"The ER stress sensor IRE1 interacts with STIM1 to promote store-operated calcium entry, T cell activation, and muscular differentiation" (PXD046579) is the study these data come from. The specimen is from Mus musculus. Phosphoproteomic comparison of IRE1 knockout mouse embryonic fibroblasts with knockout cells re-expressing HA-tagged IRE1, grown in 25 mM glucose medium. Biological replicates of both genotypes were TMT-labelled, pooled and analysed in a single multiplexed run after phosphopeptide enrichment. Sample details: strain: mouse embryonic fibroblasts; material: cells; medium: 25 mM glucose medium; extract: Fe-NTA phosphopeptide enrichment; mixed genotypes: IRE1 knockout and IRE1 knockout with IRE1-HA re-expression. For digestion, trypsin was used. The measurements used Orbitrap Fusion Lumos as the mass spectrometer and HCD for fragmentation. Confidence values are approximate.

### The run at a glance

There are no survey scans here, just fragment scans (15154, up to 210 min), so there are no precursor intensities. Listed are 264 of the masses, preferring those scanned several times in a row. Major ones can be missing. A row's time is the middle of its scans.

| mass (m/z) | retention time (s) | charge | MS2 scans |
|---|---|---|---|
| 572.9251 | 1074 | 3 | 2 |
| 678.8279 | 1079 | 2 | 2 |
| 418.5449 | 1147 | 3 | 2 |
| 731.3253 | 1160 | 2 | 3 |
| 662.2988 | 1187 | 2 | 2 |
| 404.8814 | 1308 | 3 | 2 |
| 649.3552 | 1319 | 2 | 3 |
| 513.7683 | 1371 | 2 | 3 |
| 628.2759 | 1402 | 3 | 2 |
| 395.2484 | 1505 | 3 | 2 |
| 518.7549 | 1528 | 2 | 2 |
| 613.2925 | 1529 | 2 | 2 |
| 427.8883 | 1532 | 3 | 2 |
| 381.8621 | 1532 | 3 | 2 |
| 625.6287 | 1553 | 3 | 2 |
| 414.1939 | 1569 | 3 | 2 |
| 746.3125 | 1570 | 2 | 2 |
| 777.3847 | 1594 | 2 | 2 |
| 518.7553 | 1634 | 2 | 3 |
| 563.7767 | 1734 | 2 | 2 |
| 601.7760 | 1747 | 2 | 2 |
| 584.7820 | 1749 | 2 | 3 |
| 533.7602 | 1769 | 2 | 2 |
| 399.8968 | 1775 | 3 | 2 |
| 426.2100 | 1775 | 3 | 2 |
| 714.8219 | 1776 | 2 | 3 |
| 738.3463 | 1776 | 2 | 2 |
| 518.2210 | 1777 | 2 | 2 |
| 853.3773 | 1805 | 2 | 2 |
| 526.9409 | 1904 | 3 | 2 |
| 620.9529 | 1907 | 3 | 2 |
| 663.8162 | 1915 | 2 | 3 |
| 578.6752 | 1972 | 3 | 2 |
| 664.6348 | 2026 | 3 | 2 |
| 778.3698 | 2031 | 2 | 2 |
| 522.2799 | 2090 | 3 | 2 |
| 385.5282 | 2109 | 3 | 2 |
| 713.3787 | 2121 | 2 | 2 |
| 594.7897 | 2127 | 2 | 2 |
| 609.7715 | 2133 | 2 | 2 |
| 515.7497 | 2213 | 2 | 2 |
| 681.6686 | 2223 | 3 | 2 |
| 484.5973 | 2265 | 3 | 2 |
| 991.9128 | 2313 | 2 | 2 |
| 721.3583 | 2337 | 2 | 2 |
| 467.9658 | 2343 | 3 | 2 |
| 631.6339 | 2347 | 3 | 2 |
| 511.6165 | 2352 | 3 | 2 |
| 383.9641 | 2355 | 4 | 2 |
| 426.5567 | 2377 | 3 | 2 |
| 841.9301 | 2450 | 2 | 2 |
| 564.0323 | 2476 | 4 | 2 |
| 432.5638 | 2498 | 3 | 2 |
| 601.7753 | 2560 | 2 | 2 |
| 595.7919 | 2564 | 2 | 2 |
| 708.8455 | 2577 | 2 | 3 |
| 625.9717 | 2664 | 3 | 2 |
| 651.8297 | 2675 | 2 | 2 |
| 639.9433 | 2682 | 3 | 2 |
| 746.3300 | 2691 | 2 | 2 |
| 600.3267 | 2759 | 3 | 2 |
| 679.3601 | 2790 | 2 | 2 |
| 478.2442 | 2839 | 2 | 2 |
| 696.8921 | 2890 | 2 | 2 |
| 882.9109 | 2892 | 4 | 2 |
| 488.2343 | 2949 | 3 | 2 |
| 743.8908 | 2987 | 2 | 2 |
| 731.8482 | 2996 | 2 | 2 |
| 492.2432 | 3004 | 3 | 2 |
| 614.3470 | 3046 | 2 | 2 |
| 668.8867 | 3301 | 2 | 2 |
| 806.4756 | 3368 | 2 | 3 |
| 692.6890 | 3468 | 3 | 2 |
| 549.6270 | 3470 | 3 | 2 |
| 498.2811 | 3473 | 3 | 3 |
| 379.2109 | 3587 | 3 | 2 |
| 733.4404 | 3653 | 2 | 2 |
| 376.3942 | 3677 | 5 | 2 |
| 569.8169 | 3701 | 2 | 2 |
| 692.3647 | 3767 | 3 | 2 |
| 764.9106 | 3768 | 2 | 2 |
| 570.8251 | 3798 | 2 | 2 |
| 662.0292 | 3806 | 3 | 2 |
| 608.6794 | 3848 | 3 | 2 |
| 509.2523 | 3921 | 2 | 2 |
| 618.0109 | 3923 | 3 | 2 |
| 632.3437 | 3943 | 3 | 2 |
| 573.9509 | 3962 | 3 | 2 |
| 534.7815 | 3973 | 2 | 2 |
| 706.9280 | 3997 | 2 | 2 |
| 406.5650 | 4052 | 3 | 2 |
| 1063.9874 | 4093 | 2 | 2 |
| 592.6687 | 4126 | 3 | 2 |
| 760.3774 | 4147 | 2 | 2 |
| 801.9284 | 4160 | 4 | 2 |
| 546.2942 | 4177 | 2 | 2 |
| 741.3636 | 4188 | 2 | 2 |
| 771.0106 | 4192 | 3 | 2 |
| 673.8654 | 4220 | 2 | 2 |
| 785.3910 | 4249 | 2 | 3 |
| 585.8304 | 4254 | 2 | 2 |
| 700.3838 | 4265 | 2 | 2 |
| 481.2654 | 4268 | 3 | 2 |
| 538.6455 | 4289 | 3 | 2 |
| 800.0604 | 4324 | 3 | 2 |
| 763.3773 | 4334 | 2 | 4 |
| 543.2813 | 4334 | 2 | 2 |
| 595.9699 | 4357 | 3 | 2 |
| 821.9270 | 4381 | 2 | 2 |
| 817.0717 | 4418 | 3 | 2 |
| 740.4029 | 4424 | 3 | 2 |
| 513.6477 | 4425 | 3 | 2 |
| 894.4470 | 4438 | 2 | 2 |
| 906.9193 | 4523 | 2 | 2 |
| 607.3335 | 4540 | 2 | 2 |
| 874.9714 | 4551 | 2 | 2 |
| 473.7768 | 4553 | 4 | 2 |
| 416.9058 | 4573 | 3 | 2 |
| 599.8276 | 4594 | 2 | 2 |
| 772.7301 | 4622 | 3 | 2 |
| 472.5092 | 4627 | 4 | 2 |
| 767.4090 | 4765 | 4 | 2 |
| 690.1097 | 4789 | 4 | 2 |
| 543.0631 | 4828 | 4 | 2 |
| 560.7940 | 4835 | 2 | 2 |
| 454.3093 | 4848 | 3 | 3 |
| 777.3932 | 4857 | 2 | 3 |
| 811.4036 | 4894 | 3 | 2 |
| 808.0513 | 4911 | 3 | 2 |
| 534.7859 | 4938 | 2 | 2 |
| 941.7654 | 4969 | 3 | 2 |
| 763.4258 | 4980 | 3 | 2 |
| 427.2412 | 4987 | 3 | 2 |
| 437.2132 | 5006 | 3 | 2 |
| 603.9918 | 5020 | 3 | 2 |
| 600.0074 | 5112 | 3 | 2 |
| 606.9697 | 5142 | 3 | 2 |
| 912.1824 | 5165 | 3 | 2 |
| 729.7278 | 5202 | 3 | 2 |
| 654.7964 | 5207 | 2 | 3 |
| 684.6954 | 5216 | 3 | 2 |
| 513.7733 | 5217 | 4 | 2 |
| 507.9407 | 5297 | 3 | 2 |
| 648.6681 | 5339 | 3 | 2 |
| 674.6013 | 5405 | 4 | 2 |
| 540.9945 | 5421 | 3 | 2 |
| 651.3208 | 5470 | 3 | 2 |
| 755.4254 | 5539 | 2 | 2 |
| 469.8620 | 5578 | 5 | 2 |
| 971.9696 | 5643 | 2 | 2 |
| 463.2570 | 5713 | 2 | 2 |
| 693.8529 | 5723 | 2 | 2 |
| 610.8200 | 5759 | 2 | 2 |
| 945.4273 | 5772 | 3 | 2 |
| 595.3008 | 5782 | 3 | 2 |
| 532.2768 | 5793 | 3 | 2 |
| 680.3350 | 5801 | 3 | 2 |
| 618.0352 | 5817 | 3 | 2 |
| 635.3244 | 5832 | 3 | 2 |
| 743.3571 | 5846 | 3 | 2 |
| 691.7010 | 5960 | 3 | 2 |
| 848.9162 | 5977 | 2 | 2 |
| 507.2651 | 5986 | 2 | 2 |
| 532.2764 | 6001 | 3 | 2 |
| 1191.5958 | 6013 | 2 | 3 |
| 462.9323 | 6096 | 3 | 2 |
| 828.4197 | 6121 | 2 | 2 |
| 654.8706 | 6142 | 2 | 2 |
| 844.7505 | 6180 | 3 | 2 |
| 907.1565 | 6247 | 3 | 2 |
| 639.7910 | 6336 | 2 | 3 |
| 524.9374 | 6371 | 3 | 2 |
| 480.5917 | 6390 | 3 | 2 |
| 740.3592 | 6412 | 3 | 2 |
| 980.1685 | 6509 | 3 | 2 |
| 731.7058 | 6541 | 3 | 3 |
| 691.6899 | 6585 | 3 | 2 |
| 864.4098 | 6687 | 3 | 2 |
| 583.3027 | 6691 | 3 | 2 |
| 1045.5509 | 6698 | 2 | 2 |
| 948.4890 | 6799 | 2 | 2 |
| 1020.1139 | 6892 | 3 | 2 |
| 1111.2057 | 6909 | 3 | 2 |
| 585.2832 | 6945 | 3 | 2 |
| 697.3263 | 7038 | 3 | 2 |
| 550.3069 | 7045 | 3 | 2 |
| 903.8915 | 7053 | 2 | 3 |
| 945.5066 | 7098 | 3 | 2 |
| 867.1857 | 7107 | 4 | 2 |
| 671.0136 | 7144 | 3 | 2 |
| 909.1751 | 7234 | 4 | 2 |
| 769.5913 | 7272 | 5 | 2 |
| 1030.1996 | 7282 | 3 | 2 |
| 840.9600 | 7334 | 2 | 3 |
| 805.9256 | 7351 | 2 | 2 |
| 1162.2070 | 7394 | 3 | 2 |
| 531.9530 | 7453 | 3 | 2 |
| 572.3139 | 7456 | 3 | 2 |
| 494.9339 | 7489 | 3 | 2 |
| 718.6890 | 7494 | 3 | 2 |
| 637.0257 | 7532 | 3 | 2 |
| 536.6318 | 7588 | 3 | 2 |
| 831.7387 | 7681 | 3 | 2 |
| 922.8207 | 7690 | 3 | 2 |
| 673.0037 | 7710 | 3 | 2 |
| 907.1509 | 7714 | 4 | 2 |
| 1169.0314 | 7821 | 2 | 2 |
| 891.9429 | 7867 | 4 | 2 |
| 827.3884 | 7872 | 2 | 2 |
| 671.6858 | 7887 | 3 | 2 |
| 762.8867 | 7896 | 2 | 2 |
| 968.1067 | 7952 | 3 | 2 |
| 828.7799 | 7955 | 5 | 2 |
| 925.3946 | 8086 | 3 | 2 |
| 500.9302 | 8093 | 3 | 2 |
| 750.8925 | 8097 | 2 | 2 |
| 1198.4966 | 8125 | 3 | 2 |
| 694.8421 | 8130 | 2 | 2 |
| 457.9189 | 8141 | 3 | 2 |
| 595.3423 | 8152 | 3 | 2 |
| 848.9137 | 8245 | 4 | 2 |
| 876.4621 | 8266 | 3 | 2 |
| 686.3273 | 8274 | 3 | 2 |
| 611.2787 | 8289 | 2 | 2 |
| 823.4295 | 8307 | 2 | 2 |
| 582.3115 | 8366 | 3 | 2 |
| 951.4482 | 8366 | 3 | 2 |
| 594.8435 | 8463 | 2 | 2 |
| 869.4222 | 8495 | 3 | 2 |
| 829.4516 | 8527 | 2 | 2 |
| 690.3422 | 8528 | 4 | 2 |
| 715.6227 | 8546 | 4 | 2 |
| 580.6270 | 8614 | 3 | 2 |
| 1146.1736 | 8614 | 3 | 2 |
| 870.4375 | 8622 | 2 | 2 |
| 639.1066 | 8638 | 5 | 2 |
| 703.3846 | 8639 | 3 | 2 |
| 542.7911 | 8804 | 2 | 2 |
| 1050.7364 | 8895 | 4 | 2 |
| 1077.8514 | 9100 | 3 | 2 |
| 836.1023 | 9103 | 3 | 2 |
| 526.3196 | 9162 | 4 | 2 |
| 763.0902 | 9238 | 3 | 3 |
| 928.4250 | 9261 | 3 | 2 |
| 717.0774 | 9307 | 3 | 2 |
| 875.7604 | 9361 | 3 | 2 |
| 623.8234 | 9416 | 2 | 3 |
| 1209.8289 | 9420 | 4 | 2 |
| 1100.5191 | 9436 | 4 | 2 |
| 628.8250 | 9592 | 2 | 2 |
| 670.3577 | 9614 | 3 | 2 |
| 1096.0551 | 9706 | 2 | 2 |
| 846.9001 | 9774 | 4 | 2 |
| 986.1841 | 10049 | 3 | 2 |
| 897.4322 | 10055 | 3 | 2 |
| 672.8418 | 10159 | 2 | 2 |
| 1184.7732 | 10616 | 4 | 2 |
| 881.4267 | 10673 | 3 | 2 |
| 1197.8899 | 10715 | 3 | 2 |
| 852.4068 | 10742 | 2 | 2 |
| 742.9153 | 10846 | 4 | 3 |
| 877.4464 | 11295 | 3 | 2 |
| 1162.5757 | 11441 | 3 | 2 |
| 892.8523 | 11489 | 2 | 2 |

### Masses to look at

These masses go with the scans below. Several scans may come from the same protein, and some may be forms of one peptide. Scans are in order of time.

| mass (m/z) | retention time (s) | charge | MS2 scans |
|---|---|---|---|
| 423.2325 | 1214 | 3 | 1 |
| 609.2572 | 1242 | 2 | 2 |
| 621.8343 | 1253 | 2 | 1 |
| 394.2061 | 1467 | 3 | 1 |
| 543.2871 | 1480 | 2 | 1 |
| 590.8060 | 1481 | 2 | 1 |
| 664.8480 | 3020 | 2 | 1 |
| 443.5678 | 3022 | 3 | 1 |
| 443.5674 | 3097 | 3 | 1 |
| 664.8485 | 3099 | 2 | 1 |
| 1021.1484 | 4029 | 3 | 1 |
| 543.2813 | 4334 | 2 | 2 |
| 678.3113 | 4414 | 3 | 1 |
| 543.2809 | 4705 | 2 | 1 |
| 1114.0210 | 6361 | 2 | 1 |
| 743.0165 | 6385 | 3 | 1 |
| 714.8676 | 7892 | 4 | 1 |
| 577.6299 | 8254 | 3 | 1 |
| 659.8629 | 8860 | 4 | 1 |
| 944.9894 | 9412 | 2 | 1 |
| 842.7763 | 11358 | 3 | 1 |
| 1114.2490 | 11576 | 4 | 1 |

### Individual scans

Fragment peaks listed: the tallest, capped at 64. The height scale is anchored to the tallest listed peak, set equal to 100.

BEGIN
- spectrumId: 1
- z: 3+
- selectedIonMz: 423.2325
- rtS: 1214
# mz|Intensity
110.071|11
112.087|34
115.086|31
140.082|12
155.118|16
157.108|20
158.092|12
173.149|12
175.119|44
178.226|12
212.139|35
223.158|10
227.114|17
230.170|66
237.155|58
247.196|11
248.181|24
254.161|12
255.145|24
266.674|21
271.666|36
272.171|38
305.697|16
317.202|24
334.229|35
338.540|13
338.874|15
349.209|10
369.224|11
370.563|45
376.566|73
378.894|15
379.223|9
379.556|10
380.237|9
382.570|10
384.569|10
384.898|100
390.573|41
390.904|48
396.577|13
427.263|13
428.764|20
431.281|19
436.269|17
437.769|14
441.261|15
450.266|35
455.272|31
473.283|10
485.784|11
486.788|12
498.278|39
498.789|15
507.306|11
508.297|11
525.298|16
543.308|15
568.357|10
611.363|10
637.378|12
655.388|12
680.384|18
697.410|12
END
Fragment ions: 175.119 (y1 +R); 272.171 (y2 +P); 317.202 (b1 +(tmt)-S); 237.155 (b2^2 +R); 157.108 (y1-H2O); 158.092 (y1-NH3); 254.161 (y2-H2O); 255.145 (y2-NH3); 498.278 (y4-NH3); 611.363 (y5-NH3); 305.697 (y5-H2O^2); 697.410 (y6-H3PO4); 349.209 (y6-H3PO4^2); 427.263 (y7-H3PO4^2); 271.666 (b3-H3PO4^2); 390.573 (precursor-H3PO4^3); 112.087 (imm. R-NH3); 230.170 (cleaved tag); 390.904 (precursor-H3PO4^3 M+1)
Proposed peptides: {"(tmt)-SRS(ph)ISRPR": 0.98}

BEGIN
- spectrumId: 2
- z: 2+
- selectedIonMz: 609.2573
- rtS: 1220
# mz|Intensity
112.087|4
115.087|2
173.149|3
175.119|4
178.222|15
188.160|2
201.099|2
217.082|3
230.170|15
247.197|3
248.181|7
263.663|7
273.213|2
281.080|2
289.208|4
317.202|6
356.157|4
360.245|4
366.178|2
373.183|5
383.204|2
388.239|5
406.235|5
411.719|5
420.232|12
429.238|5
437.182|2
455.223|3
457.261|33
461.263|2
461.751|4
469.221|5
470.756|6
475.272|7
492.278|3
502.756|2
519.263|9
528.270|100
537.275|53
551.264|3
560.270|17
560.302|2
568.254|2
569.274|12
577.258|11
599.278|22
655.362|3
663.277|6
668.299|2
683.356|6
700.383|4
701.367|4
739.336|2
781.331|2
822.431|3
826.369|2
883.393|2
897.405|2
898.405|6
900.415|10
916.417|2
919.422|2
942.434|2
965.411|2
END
Fragment ions: 281.080 (y2 +M(ox)D); 437.182 (y3 +R); 663.277 (y5 +PE); 317.202 (b1 +(tmt)-S); 388.239 (b2 +A); 781.331 (b5 +S(ph)PE); 469.221 (b6^2 +R); 217.082 (y2-CH4SO); 373.183 (y3-CH4SO); 599.278 (y5-CH4SO); 457.261 (b3-H3PO4); 683.356 (b5-H3PO4); 919.422 (b6-H2O); 420.232 (b6-H3PO4^2); 289.208 (a1); 360.245 (a2); 560.270 (precursor-H3PO4^2); 577.258 (precursor-CH4SO^2); 383.204 (PER internal); 112.087 (imm. R-NH3); 230.170 (cleaved tag)
Proposed peptides: {"(tmt)-SAS(ph)PERM(ox)D": 0.99}

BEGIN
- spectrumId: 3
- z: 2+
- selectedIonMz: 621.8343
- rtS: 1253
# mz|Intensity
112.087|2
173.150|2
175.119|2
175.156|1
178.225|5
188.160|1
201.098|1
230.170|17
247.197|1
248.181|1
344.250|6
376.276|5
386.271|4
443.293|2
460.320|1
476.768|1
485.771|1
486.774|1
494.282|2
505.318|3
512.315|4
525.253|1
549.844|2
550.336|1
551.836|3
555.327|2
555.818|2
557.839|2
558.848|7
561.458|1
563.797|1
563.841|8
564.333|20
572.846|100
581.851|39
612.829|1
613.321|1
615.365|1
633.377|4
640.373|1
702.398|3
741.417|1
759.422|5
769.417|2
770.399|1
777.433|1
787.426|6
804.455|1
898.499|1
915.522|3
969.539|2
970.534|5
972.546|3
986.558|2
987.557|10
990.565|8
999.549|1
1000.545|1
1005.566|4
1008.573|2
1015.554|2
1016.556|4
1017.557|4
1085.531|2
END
Fragment ions: no assignments
Proposed peptides: no peptide assigned

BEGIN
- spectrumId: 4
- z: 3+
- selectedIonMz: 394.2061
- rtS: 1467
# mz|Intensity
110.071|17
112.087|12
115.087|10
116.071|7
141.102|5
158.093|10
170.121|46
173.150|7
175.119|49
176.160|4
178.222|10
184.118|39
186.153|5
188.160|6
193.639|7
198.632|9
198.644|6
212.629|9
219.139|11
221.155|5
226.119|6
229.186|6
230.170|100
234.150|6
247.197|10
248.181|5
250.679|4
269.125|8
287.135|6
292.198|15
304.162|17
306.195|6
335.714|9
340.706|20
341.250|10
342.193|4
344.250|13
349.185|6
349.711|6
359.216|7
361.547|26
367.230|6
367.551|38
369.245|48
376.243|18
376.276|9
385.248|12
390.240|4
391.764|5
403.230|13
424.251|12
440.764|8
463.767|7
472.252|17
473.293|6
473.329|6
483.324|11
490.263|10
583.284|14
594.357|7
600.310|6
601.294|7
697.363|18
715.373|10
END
Fragment ions: 175.119 (y1 +R); 304.162 (y2 +E); 403.230 (y3 +V); 193.639 (b1^2 +(tmt)-R); 483.324 (b2 +P); 306.195 (b3^2 +Q); 158.093 (y1-NH3); 287.135 (y2-NH3); 472.252 (y4-H3PO4); 600.310 (y5-H3PO4); 697.363 (y6-H3PO4); 349.185 (y6-H3PO4^2); 594.357 (b3-NH3); 340.706 (b4-H3PO4^2); 390.240 (b5-H3PO4^2); 361.547 (precursor-H3PO4^3); 112.087 (imm. R-NH3); 230.170 (cleaved tag)
Proposed peptides: {"(tmt)-RPQS(ph)VER": 0.99}

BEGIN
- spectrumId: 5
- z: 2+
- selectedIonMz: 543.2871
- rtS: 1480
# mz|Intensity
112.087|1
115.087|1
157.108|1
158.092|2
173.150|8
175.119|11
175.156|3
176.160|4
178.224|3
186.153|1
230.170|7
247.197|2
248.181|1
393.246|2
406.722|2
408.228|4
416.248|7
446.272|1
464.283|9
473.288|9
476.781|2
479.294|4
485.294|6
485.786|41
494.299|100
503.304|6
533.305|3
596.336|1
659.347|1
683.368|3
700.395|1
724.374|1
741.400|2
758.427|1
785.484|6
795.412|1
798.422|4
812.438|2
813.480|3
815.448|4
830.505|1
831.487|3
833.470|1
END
Fragment ions: 175.119 (y1 +R); 446.272 (y4 +ASL); 533.305 (y5 +S); 157.108 (y1-H2O); 158.092 (y1-NH3); 700.395 (b5-H3PO4); 813.480 (b6-H3PO4); 494.299 (precursor-H3PO4^2); 112.087 (imm. R-NH3); 230.170 (cleaved tag)
Proposed peptides: {"(tmt)-S(ph)RSASLR": 0.95}

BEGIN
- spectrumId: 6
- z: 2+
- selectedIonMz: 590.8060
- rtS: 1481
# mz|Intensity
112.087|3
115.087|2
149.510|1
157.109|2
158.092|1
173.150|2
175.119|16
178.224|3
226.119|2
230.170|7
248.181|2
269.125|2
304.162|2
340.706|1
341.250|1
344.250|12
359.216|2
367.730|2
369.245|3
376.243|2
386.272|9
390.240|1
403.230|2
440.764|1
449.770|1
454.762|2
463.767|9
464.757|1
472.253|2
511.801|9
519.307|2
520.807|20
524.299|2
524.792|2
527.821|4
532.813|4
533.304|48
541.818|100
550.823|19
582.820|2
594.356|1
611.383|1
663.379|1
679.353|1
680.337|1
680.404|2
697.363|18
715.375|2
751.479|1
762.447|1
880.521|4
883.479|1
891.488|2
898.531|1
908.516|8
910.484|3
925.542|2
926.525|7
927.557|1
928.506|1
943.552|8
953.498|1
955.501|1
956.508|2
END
The same neutral mass as scan 4, in a different charge state and at about the same time. The peaks in common include scan 4's y1, y2 and y3.
Fragment ions: 175.119 (y1 +R); 304.162 (y2 +E); 403.230 (y3 +V); 386.272 (b1 +(tmt)-R); 611.383 (b3 +PQ); 157.109 (y1-H2O); 158.092 (y1-NH3); 472.253 (y4-H3PO4); 697.363 (y6-H3PO4); 594.356 (b3-NH3); 680.404 (b4-H3PO4); 340.706 (b4-H3PO4^2); 390.240 (b5-H3PO4^2); 908.516 (b6-H3PO4); 454.762 (b6-H3PO4^2); 541.818 (precursor-H3PO4^2); 226.119 (PQ internal); 112.087 (imm. R-NH3); 230.170 (cleaved tag)
Proposed peptides: {"(tmt)-RPQS(ph)VER": 0.98}

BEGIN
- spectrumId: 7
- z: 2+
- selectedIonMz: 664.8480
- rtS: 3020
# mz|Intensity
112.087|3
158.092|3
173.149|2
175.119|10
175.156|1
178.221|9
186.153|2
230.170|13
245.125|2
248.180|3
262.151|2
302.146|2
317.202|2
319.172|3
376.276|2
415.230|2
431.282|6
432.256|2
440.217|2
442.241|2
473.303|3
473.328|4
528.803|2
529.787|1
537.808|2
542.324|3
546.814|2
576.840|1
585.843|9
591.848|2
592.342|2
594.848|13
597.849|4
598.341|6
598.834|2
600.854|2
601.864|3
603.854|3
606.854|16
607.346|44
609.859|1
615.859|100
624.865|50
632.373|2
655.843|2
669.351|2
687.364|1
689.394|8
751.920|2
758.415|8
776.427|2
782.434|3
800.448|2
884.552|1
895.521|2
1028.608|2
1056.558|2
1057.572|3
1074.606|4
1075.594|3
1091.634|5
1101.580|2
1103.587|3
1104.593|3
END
Fragment ions: 175.119 (y1 +R); 262.151 (y2 +S); 319.172 (y3 +G); 432.256 (y4 +I); 632.373 (y6 +SI); 689.394 (y7 +G); 317.202 (b1 +(tmt)-S); 473.303 (b2 +R); 158.092 (y1-NH3); 245.125 (y2-NH3); 302.146 (y3-NH3); 415.230 (y4-NH3); 758.415 (y8-H3PO4); 542.324 (b3-H3PO4); 440.217 (b6-H2O^2); 528.803 (b9-H3PO4^2); 615.859 (precursor-H3PO4^2); 655.843 (precursor-H2O^2); 112.087 (imm. R-NH3); 230.170 (cleaved tag)
Proposed peptides: {"(tmt)-SRS(ph)GSIIGSR": 0.98}

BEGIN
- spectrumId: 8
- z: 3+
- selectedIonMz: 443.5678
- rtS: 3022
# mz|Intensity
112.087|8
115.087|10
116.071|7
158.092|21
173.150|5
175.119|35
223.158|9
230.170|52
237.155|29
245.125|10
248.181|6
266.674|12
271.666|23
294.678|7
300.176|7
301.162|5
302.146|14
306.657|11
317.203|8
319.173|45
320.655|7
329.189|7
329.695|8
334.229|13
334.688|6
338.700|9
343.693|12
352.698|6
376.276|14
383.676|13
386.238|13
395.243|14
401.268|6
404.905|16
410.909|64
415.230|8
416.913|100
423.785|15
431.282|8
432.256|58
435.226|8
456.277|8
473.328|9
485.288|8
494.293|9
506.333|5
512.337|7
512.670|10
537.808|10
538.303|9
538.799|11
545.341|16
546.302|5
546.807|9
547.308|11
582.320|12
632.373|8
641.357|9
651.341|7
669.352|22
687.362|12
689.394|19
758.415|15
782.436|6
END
The same neutral mass as scan 7, in a different charge state and at about the same time. Recurring here: scan 7's b1, y1, y3, y4, y6 and y7.
Fragment ions: 175.119 (y1 +R); 319.173 (y3 +GS); 432.256 (y4 +I); 545.341 (y5 +I); 632.373 (y6 +S); 689.394 (y7 +G); 317.203 (b1 +(tmt)-S); 237.155 (b2^2 +R); 320.655 (b3^2 +S(ph)); 158.092 (y1-NH3); 245.125 (y2-NH3); 301.162 (y3-H2O); 302.146 (y3-NH3); 415.230 (y4-NH3); 758.415 (y8-H3PO4); 456.277 (b2-NH3); 271.666 (b3-H3PO4^2); 300.176 (b4-H3PO4^2); 343.693 (b5-H3PO4^2); 383.676 (b5-H2O^2); 485.288 (b8-H3PO4^2); 410.909 (precursor-H3PO4^3); 112.087 (imm. R-NH3); 230.170 (cleaved tag)
Proposed peptides: {"(tmt)-SRS(ph)GSIIGSR": 0.99}

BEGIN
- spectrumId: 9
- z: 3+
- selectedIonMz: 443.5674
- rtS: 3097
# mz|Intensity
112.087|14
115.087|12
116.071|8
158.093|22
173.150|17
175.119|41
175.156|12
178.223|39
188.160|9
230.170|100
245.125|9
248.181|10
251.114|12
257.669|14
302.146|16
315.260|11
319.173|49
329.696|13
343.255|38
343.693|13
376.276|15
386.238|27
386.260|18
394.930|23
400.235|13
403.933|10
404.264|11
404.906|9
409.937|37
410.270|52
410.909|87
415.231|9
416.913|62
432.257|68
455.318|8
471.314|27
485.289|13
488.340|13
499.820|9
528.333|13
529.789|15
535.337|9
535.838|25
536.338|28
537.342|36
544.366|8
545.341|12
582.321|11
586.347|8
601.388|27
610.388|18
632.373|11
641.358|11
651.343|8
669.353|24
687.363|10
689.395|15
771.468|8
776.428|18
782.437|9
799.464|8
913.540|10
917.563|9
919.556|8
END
Same neutral mass as scan 7, at another charge. A modification may sit on another residue here, which would move the fragments between the two sites. Recurring here: scan 7's y1, y3, y4, y6 and y7.
Fragment ions: 175.119 (y1 +R); 319.173 (y3 +GS); 432.257 (y4 +I); 545.341 (y5 +I); 632.373 (y6 +S); 689.395 (y7 +G); 776.428 (y8 +S); 158.093 (y1-NH3); 245.125 (y2-NH3); 302.146 (y3-NH3); 415.231 (y4-NH3); 343.693 (b5-H3PO4^2); 799.464 (b6-H3PO4); 400.235 (b6-H3PO4^2); 485.289 (b8-H3PO4^2); 410.909 (precursor-H3PO4^3); 112.087 (imm. R-NH3); 230.170 (cleaved tag)
Proposed peptides: {"(tmt)-S(ph)RSGSIIGSR": 0.95}

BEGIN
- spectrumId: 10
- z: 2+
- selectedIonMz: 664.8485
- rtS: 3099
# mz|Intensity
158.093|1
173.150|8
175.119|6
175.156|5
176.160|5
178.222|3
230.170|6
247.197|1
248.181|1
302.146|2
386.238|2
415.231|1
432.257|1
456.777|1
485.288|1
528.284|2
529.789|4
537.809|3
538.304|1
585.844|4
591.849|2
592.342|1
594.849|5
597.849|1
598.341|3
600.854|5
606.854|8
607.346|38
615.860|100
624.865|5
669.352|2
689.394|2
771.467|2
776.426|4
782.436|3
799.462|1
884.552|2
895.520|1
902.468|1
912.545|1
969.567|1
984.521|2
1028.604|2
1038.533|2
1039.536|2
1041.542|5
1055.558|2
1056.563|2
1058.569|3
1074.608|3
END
The same neutral mass as scan 8, in a different charge state. A modification may sit on another residue here, which would move the fragments between the two sites. Recurring here: scan 8's y1, y4 and y7.
Fragment ions: 175.119 (y1 +R); 432.257 (y4 +IGS); 689.394 (y7 +GSI); 776.426 (y8 +S); 158.093 (y1-NH3); 302.146 (y3-NH3); 415.231 (y4-NH3); 799.462 (b6-H3PO4); 912.545 (b7-H3PO4); 456.777 (b7-H3PO4^2); 969.567 (b8-H3PO4); 485.288 (b8-H3PO4^2); 615.860 (precursor-H3PO4^2); 230.170 (cleaved tag)
Proposed peptides: {"(tmt)-S(ph)RSGSIIGSR": 0.95}

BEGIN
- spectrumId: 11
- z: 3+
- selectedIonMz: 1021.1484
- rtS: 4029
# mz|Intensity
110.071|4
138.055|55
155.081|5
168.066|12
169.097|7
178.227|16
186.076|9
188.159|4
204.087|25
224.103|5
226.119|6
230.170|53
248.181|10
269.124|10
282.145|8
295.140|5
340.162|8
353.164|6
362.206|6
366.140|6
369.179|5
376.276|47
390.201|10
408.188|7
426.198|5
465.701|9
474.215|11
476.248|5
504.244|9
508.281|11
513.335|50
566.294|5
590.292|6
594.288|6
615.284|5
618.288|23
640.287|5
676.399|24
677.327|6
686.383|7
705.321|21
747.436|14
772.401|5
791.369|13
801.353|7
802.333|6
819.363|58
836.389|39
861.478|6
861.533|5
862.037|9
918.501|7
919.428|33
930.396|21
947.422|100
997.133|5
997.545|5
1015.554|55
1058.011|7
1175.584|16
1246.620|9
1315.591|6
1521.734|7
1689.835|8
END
Fragment ions: 376.276 (y1 +K(tmt)); 513.335 (y2 +H); 676.399 (y3 +Y); 747.436 (y4 +A); 861.478 (y5 +N); 918.501 (y6 +G); 1015.554 (y7 +P); 508.281 (y7^2); 1175.584 (y8 +C(cam)); 1246.620 (y9 +A); 1521.734 (y12 +SST); 1689.835 (y14 +PA); 1058.011 (y19^2); 390.201 (b1 +(tmt)-C(cam)); 504.244 (b2 +N); 618.288 (b3 +N); 705.321 (b4 +S); 819.363 (b5 +N); 947.422 (b6 +Q); 1315.591 (b10); 801.353 (b5-H2O); 802.333 (b5-NH3); 930.396 (b6-NH3); 362.206 (a1); 476.248 (a2); 590.292 (a3); 677.327 (a4); 791.369 (a5); 919.428 (a6); 155.081 (GP internal); 169.097 (PA internal); 226.119 (QP internal); 269.124 (PGN internal); 282.145 (PPS internal); 340.162 (NQP internal); 369.179 (PPSS internal); 426.198 (PPSSG internal); 640.287 (PGNAYH internal); 110.071 (imm. H); 230.170 (cleaved tag)
Proposed peptides: {"(tmt)-C(cam)NNSNQPPSSGPASSTAC(cam)PGNAYHK(tmt)": 0.99}

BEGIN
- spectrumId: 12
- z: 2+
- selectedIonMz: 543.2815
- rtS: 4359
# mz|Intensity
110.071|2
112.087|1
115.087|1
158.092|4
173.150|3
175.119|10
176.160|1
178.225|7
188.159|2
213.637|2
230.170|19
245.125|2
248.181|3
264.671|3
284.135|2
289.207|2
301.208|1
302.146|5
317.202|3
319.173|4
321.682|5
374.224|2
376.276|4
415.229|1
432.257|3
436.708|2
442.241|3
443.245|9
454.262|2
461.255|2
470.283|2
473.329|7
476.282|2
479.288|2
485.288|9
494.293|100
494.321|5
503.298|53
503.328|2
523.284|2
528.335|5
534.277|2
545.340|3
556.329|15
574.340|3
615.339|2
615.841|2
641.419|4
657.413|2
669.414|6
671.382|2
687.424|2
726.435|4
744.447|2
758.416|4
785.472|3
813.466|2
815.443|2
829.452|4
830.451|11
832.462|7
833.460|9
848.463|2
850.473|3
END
Compared with scan 9, the neutral mass is about 243.13 Da lighter. Recurring here: scan 9's y1, y3, y4 and y5.
Fragment ions: 175.119 (y1 +R); 319.173 (y3 +GS); 432.257 (y4 +I); 545.340 (y5 +I); 317.202 (b1 +(tmt)-S); 374.224 (b2 +G); 158.092 (y1-NH3); 245.125 (y2-NH3); 302.146 (y3-NH3); 415.229 (y4-NH3); 671.382 (y7-H3PO4); 443.245 (b3-H3PO4); 556.329 (b4-H3PO4); 669.414 (b5-H3PO4); 726.435 (b6-H3PO4); 813.466 (b7-H3PO4); 289.207 (a1); 494.293 (precursor-H3PO4^2); 534.277 (precursor-H2O^2); 112.087 (imm. R-NH3); 230.170 (cleaved tag)
Proposed peptides: {"(tmt)-SGS(ph)IIGSR": 0.99}

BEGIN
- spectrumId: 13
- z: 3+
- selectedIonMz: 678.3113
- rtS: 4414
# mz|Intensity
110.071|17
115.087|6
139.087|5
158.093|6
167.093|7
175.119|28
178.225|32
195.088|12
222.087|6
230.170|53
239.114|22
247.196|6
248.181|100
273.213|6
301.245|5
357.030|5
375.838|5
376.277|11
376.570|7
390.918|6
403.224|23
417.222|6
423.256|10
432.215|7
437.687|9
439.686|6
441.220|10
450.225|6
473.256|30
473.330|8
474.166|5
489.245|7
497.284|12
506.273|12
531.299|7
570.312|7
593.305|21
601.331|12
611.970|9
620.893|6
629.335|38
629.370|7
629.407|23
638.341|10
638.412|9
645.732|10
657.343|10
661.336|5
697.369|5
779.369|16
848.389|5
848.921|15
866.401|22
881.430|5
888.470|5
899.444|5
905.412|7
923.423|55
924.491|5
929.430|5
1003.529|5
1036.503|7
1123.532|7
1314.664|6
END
Fragment ions: 175.119 (y1 +R); 506.273 (y4 +PFS); 593.305 (y5 +S); 779.369 (y7 +GE); 866.401 (y8 +S); 923.423 (y9 +G); 1036.503 (y10 +I); 1123.532 (y11 +S); 158.093 (y1-NH3); 489.245 (y4-NH3); 848.389 (y8-H2O); 905.412 (y9-H2O); 638.341 (b4-H3PO4); 899.444 (b7-H3PO4); 450.225 (b7-H3PO4^2); 110.071 (imm. H); 230.170 (cleaved tag)
Proposed peptides: {"(tmt)-T(ph)HSTSSSIGSGESPFSR": 0.45, "(tmt)-THS(ph)TSSSIGSGESPFSR": 0.25, "(tmt)-THSTS(ph)SSIGSGESPFSR": 0.10, "(tmt)-THSTSS(ph)SIGSGESPFSR": 0.10}

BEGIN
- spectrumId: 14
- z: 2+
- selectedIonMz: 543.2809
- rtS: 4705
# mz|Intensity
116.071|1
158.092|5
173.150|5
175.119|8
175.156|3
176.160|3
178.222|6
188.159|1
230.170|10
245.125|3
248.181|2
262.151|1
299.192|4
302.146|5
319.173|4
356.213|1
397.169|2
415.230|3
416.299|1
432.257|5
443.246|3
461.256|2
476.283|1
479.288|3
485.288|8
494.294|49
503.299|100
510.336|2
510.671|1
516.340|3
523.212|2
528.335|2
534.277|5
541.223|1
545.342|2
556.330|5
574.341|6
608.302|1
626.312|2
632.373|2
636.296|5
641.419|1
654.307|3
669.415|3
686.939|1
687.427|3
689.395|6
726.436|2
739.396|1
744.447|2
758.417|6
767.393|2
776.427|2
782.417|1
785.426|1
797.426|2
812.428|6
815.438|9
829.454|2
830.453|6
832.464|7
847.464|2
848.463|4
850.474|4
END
The same precursor as scan 12, but 6 min later. A modification may sit on another residue here, which would move the fragments between the two sites. Recurring here: that scan's y1, y3, y4 and y5.
Fragment ions: 175.119 (y1 +R); 262.151 (y2 +S); 319.173 (y3 +G); 432.257 (y4 +I); 545.342 (y5 +I); 632.373 (y6 +S); 689.395 (y7 +G); 397.169 (b1 +(tmt)-S(ph)); 541.223 (b3 +GS); 654.307 (b4 +I); 767.393 (b5 +I); 158.092 (y1-NH3); 245.125 (y2-NH3); 302.146 (y3-NH3); 415.230 (y4-NH3); 356.213 (b2-H3PO4); 443.246 (b3-H3PO4); 523.212 (b3-H2O); 556.330 (b4-H3PO4); 636.296 (b4-H2O); 669.415 (b5-H3PO4); 726.436 (b6-H3PO4); 626.312 (a4); 739.396 (a5); 494.294 (precursor-H3PO4^2); 534.277 (precursor-H2O^2); 230.170 (cleaved tag)
Proposed peptides: {"(tmt)-S(ph)GSIIGSR": 0.99}

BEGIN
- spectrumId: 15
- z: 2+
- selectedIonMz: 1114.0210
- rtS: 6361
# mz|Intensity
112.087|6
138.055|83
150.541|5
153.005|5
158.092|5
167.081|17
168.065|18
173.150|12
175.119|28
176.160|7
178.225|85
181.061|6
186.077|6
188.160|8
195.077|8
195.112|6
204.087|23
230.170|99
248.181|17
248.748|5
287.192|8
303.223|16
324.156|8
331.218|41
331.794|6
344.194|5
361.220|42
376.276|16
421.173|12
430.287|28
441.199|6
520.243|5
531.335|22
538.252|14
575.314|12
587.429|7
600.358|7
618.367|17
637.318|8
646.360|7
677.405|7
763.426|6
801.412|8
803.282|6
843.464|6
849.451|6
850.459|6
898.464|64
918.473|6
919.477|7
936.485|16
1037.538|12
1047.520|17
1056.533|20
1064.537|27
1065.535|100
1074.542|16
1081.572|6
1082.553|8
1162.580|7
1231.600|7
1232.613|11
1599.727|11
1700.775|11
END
Fragment ions: 175.119 (y1 +R); 361.220 (y3 +VS); 575.314 (y5 +VD); 801.412 (y7 +PE); 898.464 (y8 +P); 331.218 (b1 +(tmt)-T); 430.287 (b2 +V); 531.335 (b3 +T); 618.367 (b4 +S); 849.451 (b7 +SGS); 936.485 (b8 +S); 1065.535 (b9 +E); 1162.580 (b10 +P); 158.092 (y1-NH3); 344.194 (y3-NH3); 1064.537 (y10-H3PO4); 600.358 (b4-H2O); 918.473 (b8-H2O); 1047.520 (b9-H2O); 1231.600 (b11-H3PO4); 303.223 (a1); 1037.538 (a9); 195.112 (PP internal); 324.156 (PPE internal); 441.199 (PEVD internal); 538.252 (PPEVD internal); 637.318 (PPEVDV internal); 112.087 (imm. R-NH3); 230.170 (cleaved tag); 850.459 (b7 M+1)
Proposed peptides: {"(tmt)-TVTSSGSSEPS(ph)PPEVDVSR": 0.99}

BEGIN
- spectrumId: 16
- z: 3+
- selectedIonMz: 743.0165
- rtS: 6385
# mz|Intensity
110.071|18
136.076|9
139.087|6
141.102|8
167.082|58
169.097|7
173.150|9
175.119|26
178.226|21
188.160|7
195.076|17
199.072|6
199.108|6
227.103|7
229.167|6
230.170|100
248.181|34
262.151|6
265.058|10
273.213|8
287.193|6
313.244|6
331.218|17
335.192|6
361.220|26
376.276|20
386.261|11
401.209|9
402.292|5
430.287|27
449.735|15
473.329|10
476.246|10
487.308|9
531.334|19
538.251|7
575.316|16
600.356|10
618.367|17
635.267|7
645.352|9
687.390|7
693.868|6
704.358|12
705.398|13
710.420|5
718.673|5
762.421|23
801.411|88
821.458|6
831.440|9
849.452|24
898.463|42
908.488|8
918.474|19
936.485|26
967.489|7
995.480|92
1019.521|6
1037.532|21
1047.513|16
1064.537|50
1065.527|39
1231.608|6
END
Same neutral mass as scan 15, at another charge and at about the same time. The peaks in common include scan 15's b7, b8, b9, y1, y3, y5, y7 and y8.
Fragment ions: 175.119 (y1 +R); 262.151 (y2 +S); 361.220 (y3 +V); 476.246 (y4 +D); 575.316 (y5 +V); 704.358 (y6 +E); 801.411 (y7 +P); 401.209 (y7^2); 898.463 (y8 +P); 449.735 (y8^2); 331.218 (b1 +(tmt)-T); 430.287 (b2 +V); 531.334 (b3 +T); 618.367 (b4 +S); 705.398 (b5 +S); 762.421 (b6 +G); 849.452 (b7 +S); 936.485 (b8 +S); 1065.527 (b9 +E); 967.489 (y9-H3PO4); 1064.537 (y10-H3PO4); 600.356 (b4-H2O); 687.390 (b5-H2O); 831.440 (b7-H2O); 918.474 (b8-H2O); 1047.513 (b9-H2O); 1231.608 (b11-H3PO4); 402.292 (a2); 821.458 (a7); 908.488 (a8); 1037.532 (a9); 199.108 (EP-CO internal); 227.103 (EP internal); 265.058 (PS(ph) internal); 538.251 (PPEVD internal); 230.170 (cleaved tag)
Proposed peptides: {"(tmt)-TVTSSGSSEPS(ph)PPEVDVSR": 0.99}

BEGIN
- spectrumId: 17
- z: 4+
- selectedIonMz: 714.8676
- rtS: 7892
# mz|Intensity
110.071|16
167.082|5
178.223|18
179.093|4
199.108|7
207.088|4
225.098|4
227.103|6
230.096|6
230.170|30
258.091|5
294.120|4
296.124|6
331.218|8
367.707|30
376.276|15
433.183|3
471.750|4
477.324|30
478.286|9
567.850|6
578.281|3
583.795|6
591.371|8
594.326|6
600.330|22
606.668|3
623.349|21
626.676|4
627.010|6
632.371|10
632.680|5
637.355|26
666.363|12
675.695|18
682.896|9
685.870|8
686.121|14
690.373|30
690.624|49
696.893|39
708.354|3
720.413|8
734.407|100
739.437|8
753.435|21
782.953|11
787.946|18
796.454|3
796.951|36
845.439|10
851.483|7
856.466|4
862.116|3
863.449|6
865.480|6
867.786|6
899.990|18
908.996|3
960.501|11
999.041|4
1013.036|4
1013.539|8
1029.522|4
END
Fragment ions: 376.276 (y1 +K(tmt)); 477.324 (y2 +T); 637.355 (y3 +C(cam)); 734.407 (y4 +P); 367.707 (y4^2); 863.449 (y5 +E); 960.501 (y6 +P); 331.218 (b1 +(tmt)-T); 478.286 (b2 +F); 591.371 (b3 +L); 720.413 (b4 +E); 567.850 (b6^2 +GK(tmt)); 632.371 (b7^2 +E); 696.893 (b8^2 +E); 753.435 (b9^2 +L); 796.951 (b10^2 +S); 865.480 (b11^2 +H); 708.354 (b14^3 +S(ph)PE); 845.439 (y5-H2O); 471.750 (y6-H2O^2); 1029.522 (y7-H3PO4); 583.795 (y8-H3PO4^2); 787.946 (b10-H2O^2); 899.990 (b12-H3PO4^2); 1013.036 (b14-H3PO4^2); 690.373 (precursor-H3PO4^4); 199.108 (PE-CO internal); 207.088 (SH-H2O internal); 225.098 (SH internal); 227.103 (PE internal); 230.096 (PC(cam)-CO internal); 258.091 (PC(cam) internal); 110.071 (imm. H); 230.170 (cleaved tag); 690.624 (precursor-H3PO4^4 M+1); 1013.539 (b14-H3PO4^2 M+1)
Proposed peptides: {"(tmt)-TFLEGK(tmt)EELSHS(ph)PEPC(cam)TK(tmt)": 0.98}

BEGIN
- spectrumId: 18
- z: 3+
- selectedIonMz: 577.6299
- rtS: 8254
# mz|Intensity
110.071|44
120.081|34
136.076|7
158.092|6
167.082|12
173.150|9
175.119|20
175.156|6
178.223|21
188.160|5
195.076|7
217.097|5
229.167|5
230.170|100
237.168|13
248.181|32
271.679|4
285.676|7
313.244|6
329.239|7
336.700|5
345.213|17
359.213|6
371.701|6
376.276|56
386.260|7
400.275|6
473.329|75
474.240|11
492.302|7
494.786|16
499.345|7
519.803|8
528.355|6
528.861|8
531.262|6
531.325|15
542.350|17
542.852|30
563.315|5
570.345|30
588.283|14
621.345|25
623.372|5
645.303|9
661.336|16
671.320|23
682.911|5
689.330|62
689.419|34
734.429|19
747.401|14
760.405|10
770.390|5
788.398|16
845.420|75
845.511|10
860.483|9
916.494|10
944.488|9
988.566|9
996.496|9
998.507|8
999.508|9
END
Fragment ions: 376.276 (y1 +K(tmt)); 473.329 (y2 +P); 237.168 (y2^2); 359.213 (b1 +(tmt)-E); 474.240 (b2 +D); 531.262 (b3 +G); 588.283 (b4 +G); 689.330 (b5 +T); 788.398 (b6 +V); 845.420 (b7 +G); 944.488 (b8 +V); 542.350 (y3-H3PO4); 271.679 (y3-H3PO4^2); 689.419 (y4-H3PO4); 345.213 (y4-H3PO4^2); 845.511 (y6-H3PO4); 671.320 (b5-H2O); 770.390 (b6-H2O); 661.336 (a5); 760.405 (a6); 916.494 (a8); 120.081 (imm. F); 230.170 (cleaved tag)
Proposed peptides: {"(tmt)-EDGGTVGVFS(ph)PK(tmt)": 0.99}

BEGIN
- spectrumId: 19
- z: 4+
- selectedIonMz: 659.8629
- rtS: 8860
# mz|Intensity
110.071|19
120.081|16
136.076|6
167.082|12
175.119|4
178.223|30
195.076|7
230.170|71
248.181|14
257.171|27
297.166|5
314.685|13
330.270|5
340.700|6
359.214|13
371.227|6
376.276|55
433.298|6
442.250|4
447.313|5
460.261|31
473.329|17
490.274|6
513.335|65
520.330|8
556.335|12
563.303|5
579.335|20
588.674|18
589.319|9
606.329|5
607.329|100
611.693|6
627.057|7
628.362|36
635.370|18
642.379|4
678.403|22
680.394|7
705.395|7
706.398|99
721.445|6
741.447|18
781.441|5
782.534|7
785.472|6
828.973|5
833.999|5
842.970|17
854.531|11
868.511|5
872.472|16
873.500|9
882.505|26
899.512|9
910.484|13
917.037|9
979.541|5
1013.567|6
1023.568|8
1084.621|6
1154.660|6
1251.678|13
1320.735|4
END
Fragment ions: 376.276 (y1 +K(tmt)); 513.335 (y2 +H); 257.171 (y2^2); 628.362 (y3 +D); 314.685 (y3^2); 741.447 (y4 +I); 371.227 (y4^2); 854.531 (y5 +L); 1084.621 (y7 +TE); 721.445 (y8^2 +K(tmt)); 785.472 (y9^2 +Q); 833.999 (y10^2 +P); 556.335 (y10^3); 359.214 (b1 +(tmt)-E); 460.261 (b2 +T); 607.329 (b3 +F); 706.398 (b4 +V); 868.511 (y11-H3PO4^2); 917.037 (y12-H3PO4^2); 442.250 (b2-H2O); 589.319 (b3-H2O); 872.472 (b6-H3PO4); 842.970 (b11-H3PO4^2); 899.512 (b12-H3PO4^2); 1013.567 (b14-H3PO4^2); 579.335 (a3); 678.403 (a4); 635.370 (precursor-H3PO4^4); 110.071 (imm. H); 120.081 (imm. F); 230.170 (cleaved tag)
Proposed peptides: {"(tmt)-ETFVPS(ph)PQK(tmt)TELIDHK(tmt)": 0.99}

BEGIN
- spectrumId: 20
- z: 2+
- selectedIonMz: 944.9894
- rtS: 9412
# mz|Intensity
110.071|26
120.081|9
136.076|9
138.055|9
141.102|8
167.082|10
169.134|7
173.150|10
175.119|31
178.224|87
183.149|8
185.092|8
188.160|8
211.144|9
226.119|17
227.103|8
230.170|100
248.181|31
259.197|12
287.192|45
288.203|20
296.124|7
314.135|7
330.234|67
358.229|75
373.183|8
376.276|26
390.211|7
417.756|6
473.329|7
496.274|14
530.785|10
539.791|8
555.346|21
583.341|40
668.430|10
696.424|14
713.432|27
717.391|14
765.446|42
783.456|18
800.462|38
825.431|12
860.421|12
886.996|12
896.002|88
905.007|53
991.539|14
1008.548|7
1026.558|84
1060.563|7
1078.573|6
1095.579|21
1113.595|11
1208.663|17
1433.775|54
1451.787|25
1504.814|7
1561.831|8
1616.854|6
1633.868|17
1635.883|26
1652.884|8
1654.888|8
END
Fragment ions: 175.119 (y1 +R); 390.211 (y4 +SGA); 713.432 (y7 +PLL); 800.462 (y8 +S); 1026.558 (y10 +PE); 287.192 (b1 +(tmt)-G); 358.229 (b2 +A); 583.341 (b4 +PQ); 696.424 (b5 +L); 373.183 (y4-NH3); 1008.548 (y10-H2O); 1095.579 (y11-H3PO4); 1208.663 (y12-H3PO4); 1433.775 (y14-H3PO4); 717.391 (y14-H3PO4^2); 1504.814 (y15-H3PO4); 765.446 (b6-H3PO4); 991.539 (b8-H3PO4); 1078.573 (b9-H3PO4); 259.197 (a1); 330.234 (a2); 555.346 (a4); 668.430 (a5); 896.002 (precursor-H3PO4^2); 167.082 (SP-H2O internal); 183.149 (PL-CO internal); 185.092 (SP internal); 211.144 (PL internal); 226.119 (PQ internal); 227.103 (PE internal); 296.124 (PES-H2O internal); 314.135 (PES internal); 230.170 (cleaved tag)
Proposed peptides: {"(tmt)-GAPQLS(ph)PESPLLSGAR": 0.99}

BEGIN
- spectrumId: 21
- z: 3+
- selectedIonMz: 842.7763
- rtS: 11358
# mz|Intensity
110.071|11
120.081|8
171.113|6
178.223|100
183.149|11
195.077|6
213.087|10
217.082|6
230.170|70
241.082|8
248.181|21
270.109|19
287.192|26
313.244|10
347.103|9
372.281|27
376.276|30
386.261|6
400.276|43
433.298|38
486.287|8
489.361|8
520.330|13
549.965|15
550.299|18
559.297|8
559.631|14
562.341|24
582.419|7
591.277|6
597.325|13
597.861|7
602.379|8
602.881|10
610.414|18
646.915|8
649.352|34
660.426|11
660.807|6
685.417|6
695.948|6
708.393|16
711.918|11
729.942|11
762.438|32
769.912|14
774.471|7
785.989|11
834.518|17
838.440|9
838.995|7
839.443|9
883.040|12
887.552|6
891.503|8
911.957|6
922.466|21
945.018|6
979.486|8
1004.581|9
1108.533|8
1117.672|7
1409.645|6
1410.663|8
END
Fragment ions: 376.276 (y1 +K(tmt)); 433.298 (y2 +G); 562.341 (y3 +E); 891.503 (y6 +ESI); 1004.581 (y7 +I); 1117.672 (y8 +L); 287.192 (b1 +(tmt)-G); 486.287 (b4 +AGA); 649.352 (b5 +Y); 762.438 (b6 +I); 922.466 (b7 +C(cam)); 979.486 (b8 +G); 1108.533 (b9 +E); 347.103 (C(cam)GE internal); 230.170 (cleaved tag)
Proposed peptides: {"(tmt)-GAGAYIC(cam)GEETALIESIEGK(tmt)": 0.99}

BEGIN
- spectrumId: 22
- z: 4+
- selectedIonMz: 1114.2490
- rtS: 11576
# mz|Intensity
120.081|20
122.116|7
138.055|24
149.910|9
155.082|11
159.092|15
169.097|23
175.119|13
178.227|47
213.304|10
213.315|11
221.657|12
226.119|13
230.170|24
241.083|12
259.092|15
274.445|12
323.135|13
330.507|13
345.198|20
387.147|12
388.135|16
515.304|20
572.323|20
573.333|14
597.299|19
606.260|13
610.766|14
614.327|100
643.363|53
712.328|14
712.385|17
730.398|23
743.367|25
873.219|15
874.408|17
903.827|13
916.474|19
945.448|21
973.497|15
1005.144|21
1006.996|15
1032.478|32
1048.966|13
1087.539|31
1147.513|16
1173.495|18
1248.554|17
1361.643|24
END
Fragment ions: 175.119 (y1 +R); 614.327 (y6); 743.367 (y7 +E); 874.408 (y8 +M); 945.448 (y9 +A); 1032.478 (y10 +S); 1147.513 (y11 +D); 1248.554 (y12 +T); 1361.643 (y13 +L); 345.198 (b1 +(tmt)-D); 515.304 (b3 +VA); 572.323 (b4 +G); 643.363 (b5 +A); 730.398 (b6 +S); 916.474 (b7 +W); 973.497 (b8 +G); 1087.539 (b9 +N); 597.299 (y6-NH3); 712.385 (b6-H2O); 155.082 (GP internal); 169.097 (PA internal); 226.119 (GPA internal); 241.083 (EE-H2O internal); 259.092 (EE internal); 388.135 (EEE internal); 159.092 (imm. W); 230.170 (cleaved tag)
Proposed peptides: {"(tmt)-DVAGASWGNVS(ph)GEEEEEEDGPAVLVEQLTDSAMEPTGPSR": 0.90}

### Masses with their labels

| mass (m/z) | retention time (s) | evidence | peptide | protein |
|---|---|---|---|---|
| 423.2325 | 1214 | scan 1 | (tmt)-SRS(ph)ISRPR | Srsf7 |
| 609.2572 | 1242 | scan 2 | (tmt)-SAS(ph)PERM(ox)D | Srsf7 |
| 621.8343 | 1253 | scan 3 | unknown | - |
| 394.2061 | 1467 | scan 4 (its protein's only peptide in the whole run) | (tmt)-RPQS(ph)VER | Ei24 (rests on one peptide) |
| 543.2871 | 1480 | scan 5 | (tmt)-S(ph)RSASLR | Srsf7 |
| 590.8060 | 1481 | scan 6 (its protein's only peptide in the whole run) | (tmt)-RPQS(ph)VER | Ei24 (rests on one peptide) |
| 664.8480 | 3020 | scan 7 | (tmt)-SRS(ph)GSIIGSR | Srsf7 |
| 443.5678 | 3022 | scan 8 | (tmt)-SRS(ph)GSIIGSR | Srsf7 |
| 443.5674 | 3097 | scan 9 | (tmt)-S(ph)RSGSIIGSR | Srsf7 |
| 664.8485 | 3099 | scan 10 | (tmt)-S(ph)RSGSIIGSR | Srsf7 |
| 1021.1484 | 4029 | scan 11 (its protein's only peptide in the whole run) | (tmt)-C(cam)NNSNQPPSSGPASSTAC(cam)PGNAYHK(tmt) | Nup50 (rests on one peptide) |
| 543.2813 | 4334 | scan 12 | (tmt)-SGS(ph)IIGSR | Srsf7 |
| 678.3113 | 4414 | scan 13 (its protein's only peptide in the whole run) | (tmt)-T(ph)HSTSSSIGSGESPFSR (site uncertain) | Ndrg3 (rests on one peptide) |
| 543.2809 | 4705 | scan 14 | (tmt)-S(ph)GSIIGSR | Srsf7 |
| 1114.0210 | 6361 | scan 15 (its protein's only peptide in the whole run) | (tmt)-TVTSSGSSEPS(ph)PPEVDVSR | Fbxo38 (rests on one peptide) |
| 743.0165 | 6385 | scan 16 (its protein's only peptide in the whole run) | (tmt)-TVTSSGSSEPS(ph)PPEVDVSR | Fbxo38 (rests on one peptide) |
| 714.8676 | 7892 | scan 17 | (tmt)-TFLEGK(tmt)EELSHS(ph)PEPC(cam)TK(tmt) | Kdm5c |
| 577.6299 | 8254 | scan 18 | (tmt)-EDGGTVGVFS(ph)PK(tmt) | Kif1c |
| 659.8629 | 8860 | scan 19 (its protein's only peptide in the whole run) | (tmt)-ETFVPS(ph)PQK(tmt)TELIDHK(tmt) | Casp8ap2 (rests on one peptide) |
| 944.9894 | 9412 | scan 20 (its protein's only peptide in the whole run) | (tmt)-GAPQLS(ph)PESPLLSGAR | Mlx (rests on one peptide) |
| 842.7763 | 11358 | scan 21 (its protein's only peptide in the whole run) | (tmt)-GAGAYIC(cam)GEETALIESIEGK(tmt) | Ndufv1 (rests on one peptide) |
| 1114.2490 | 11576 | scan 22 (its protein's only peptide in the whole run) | (tmt)-DVAGASWGNVS(ph)GEEEEEEDGPAVLVEQLTDSAMEPTGPSR | Gnl1 (rests on one peptide) |

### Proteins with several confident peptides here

- Scans 1, 2, 5, 7, 8, 9, 10, 12 and 14: 5 peptides of Serine/arginine-rich splicing factor 7 (Srsf7, Q8BL97). These scans cover residues 200-206, 208-217, 229-236 and 260-267 of its 267 residues.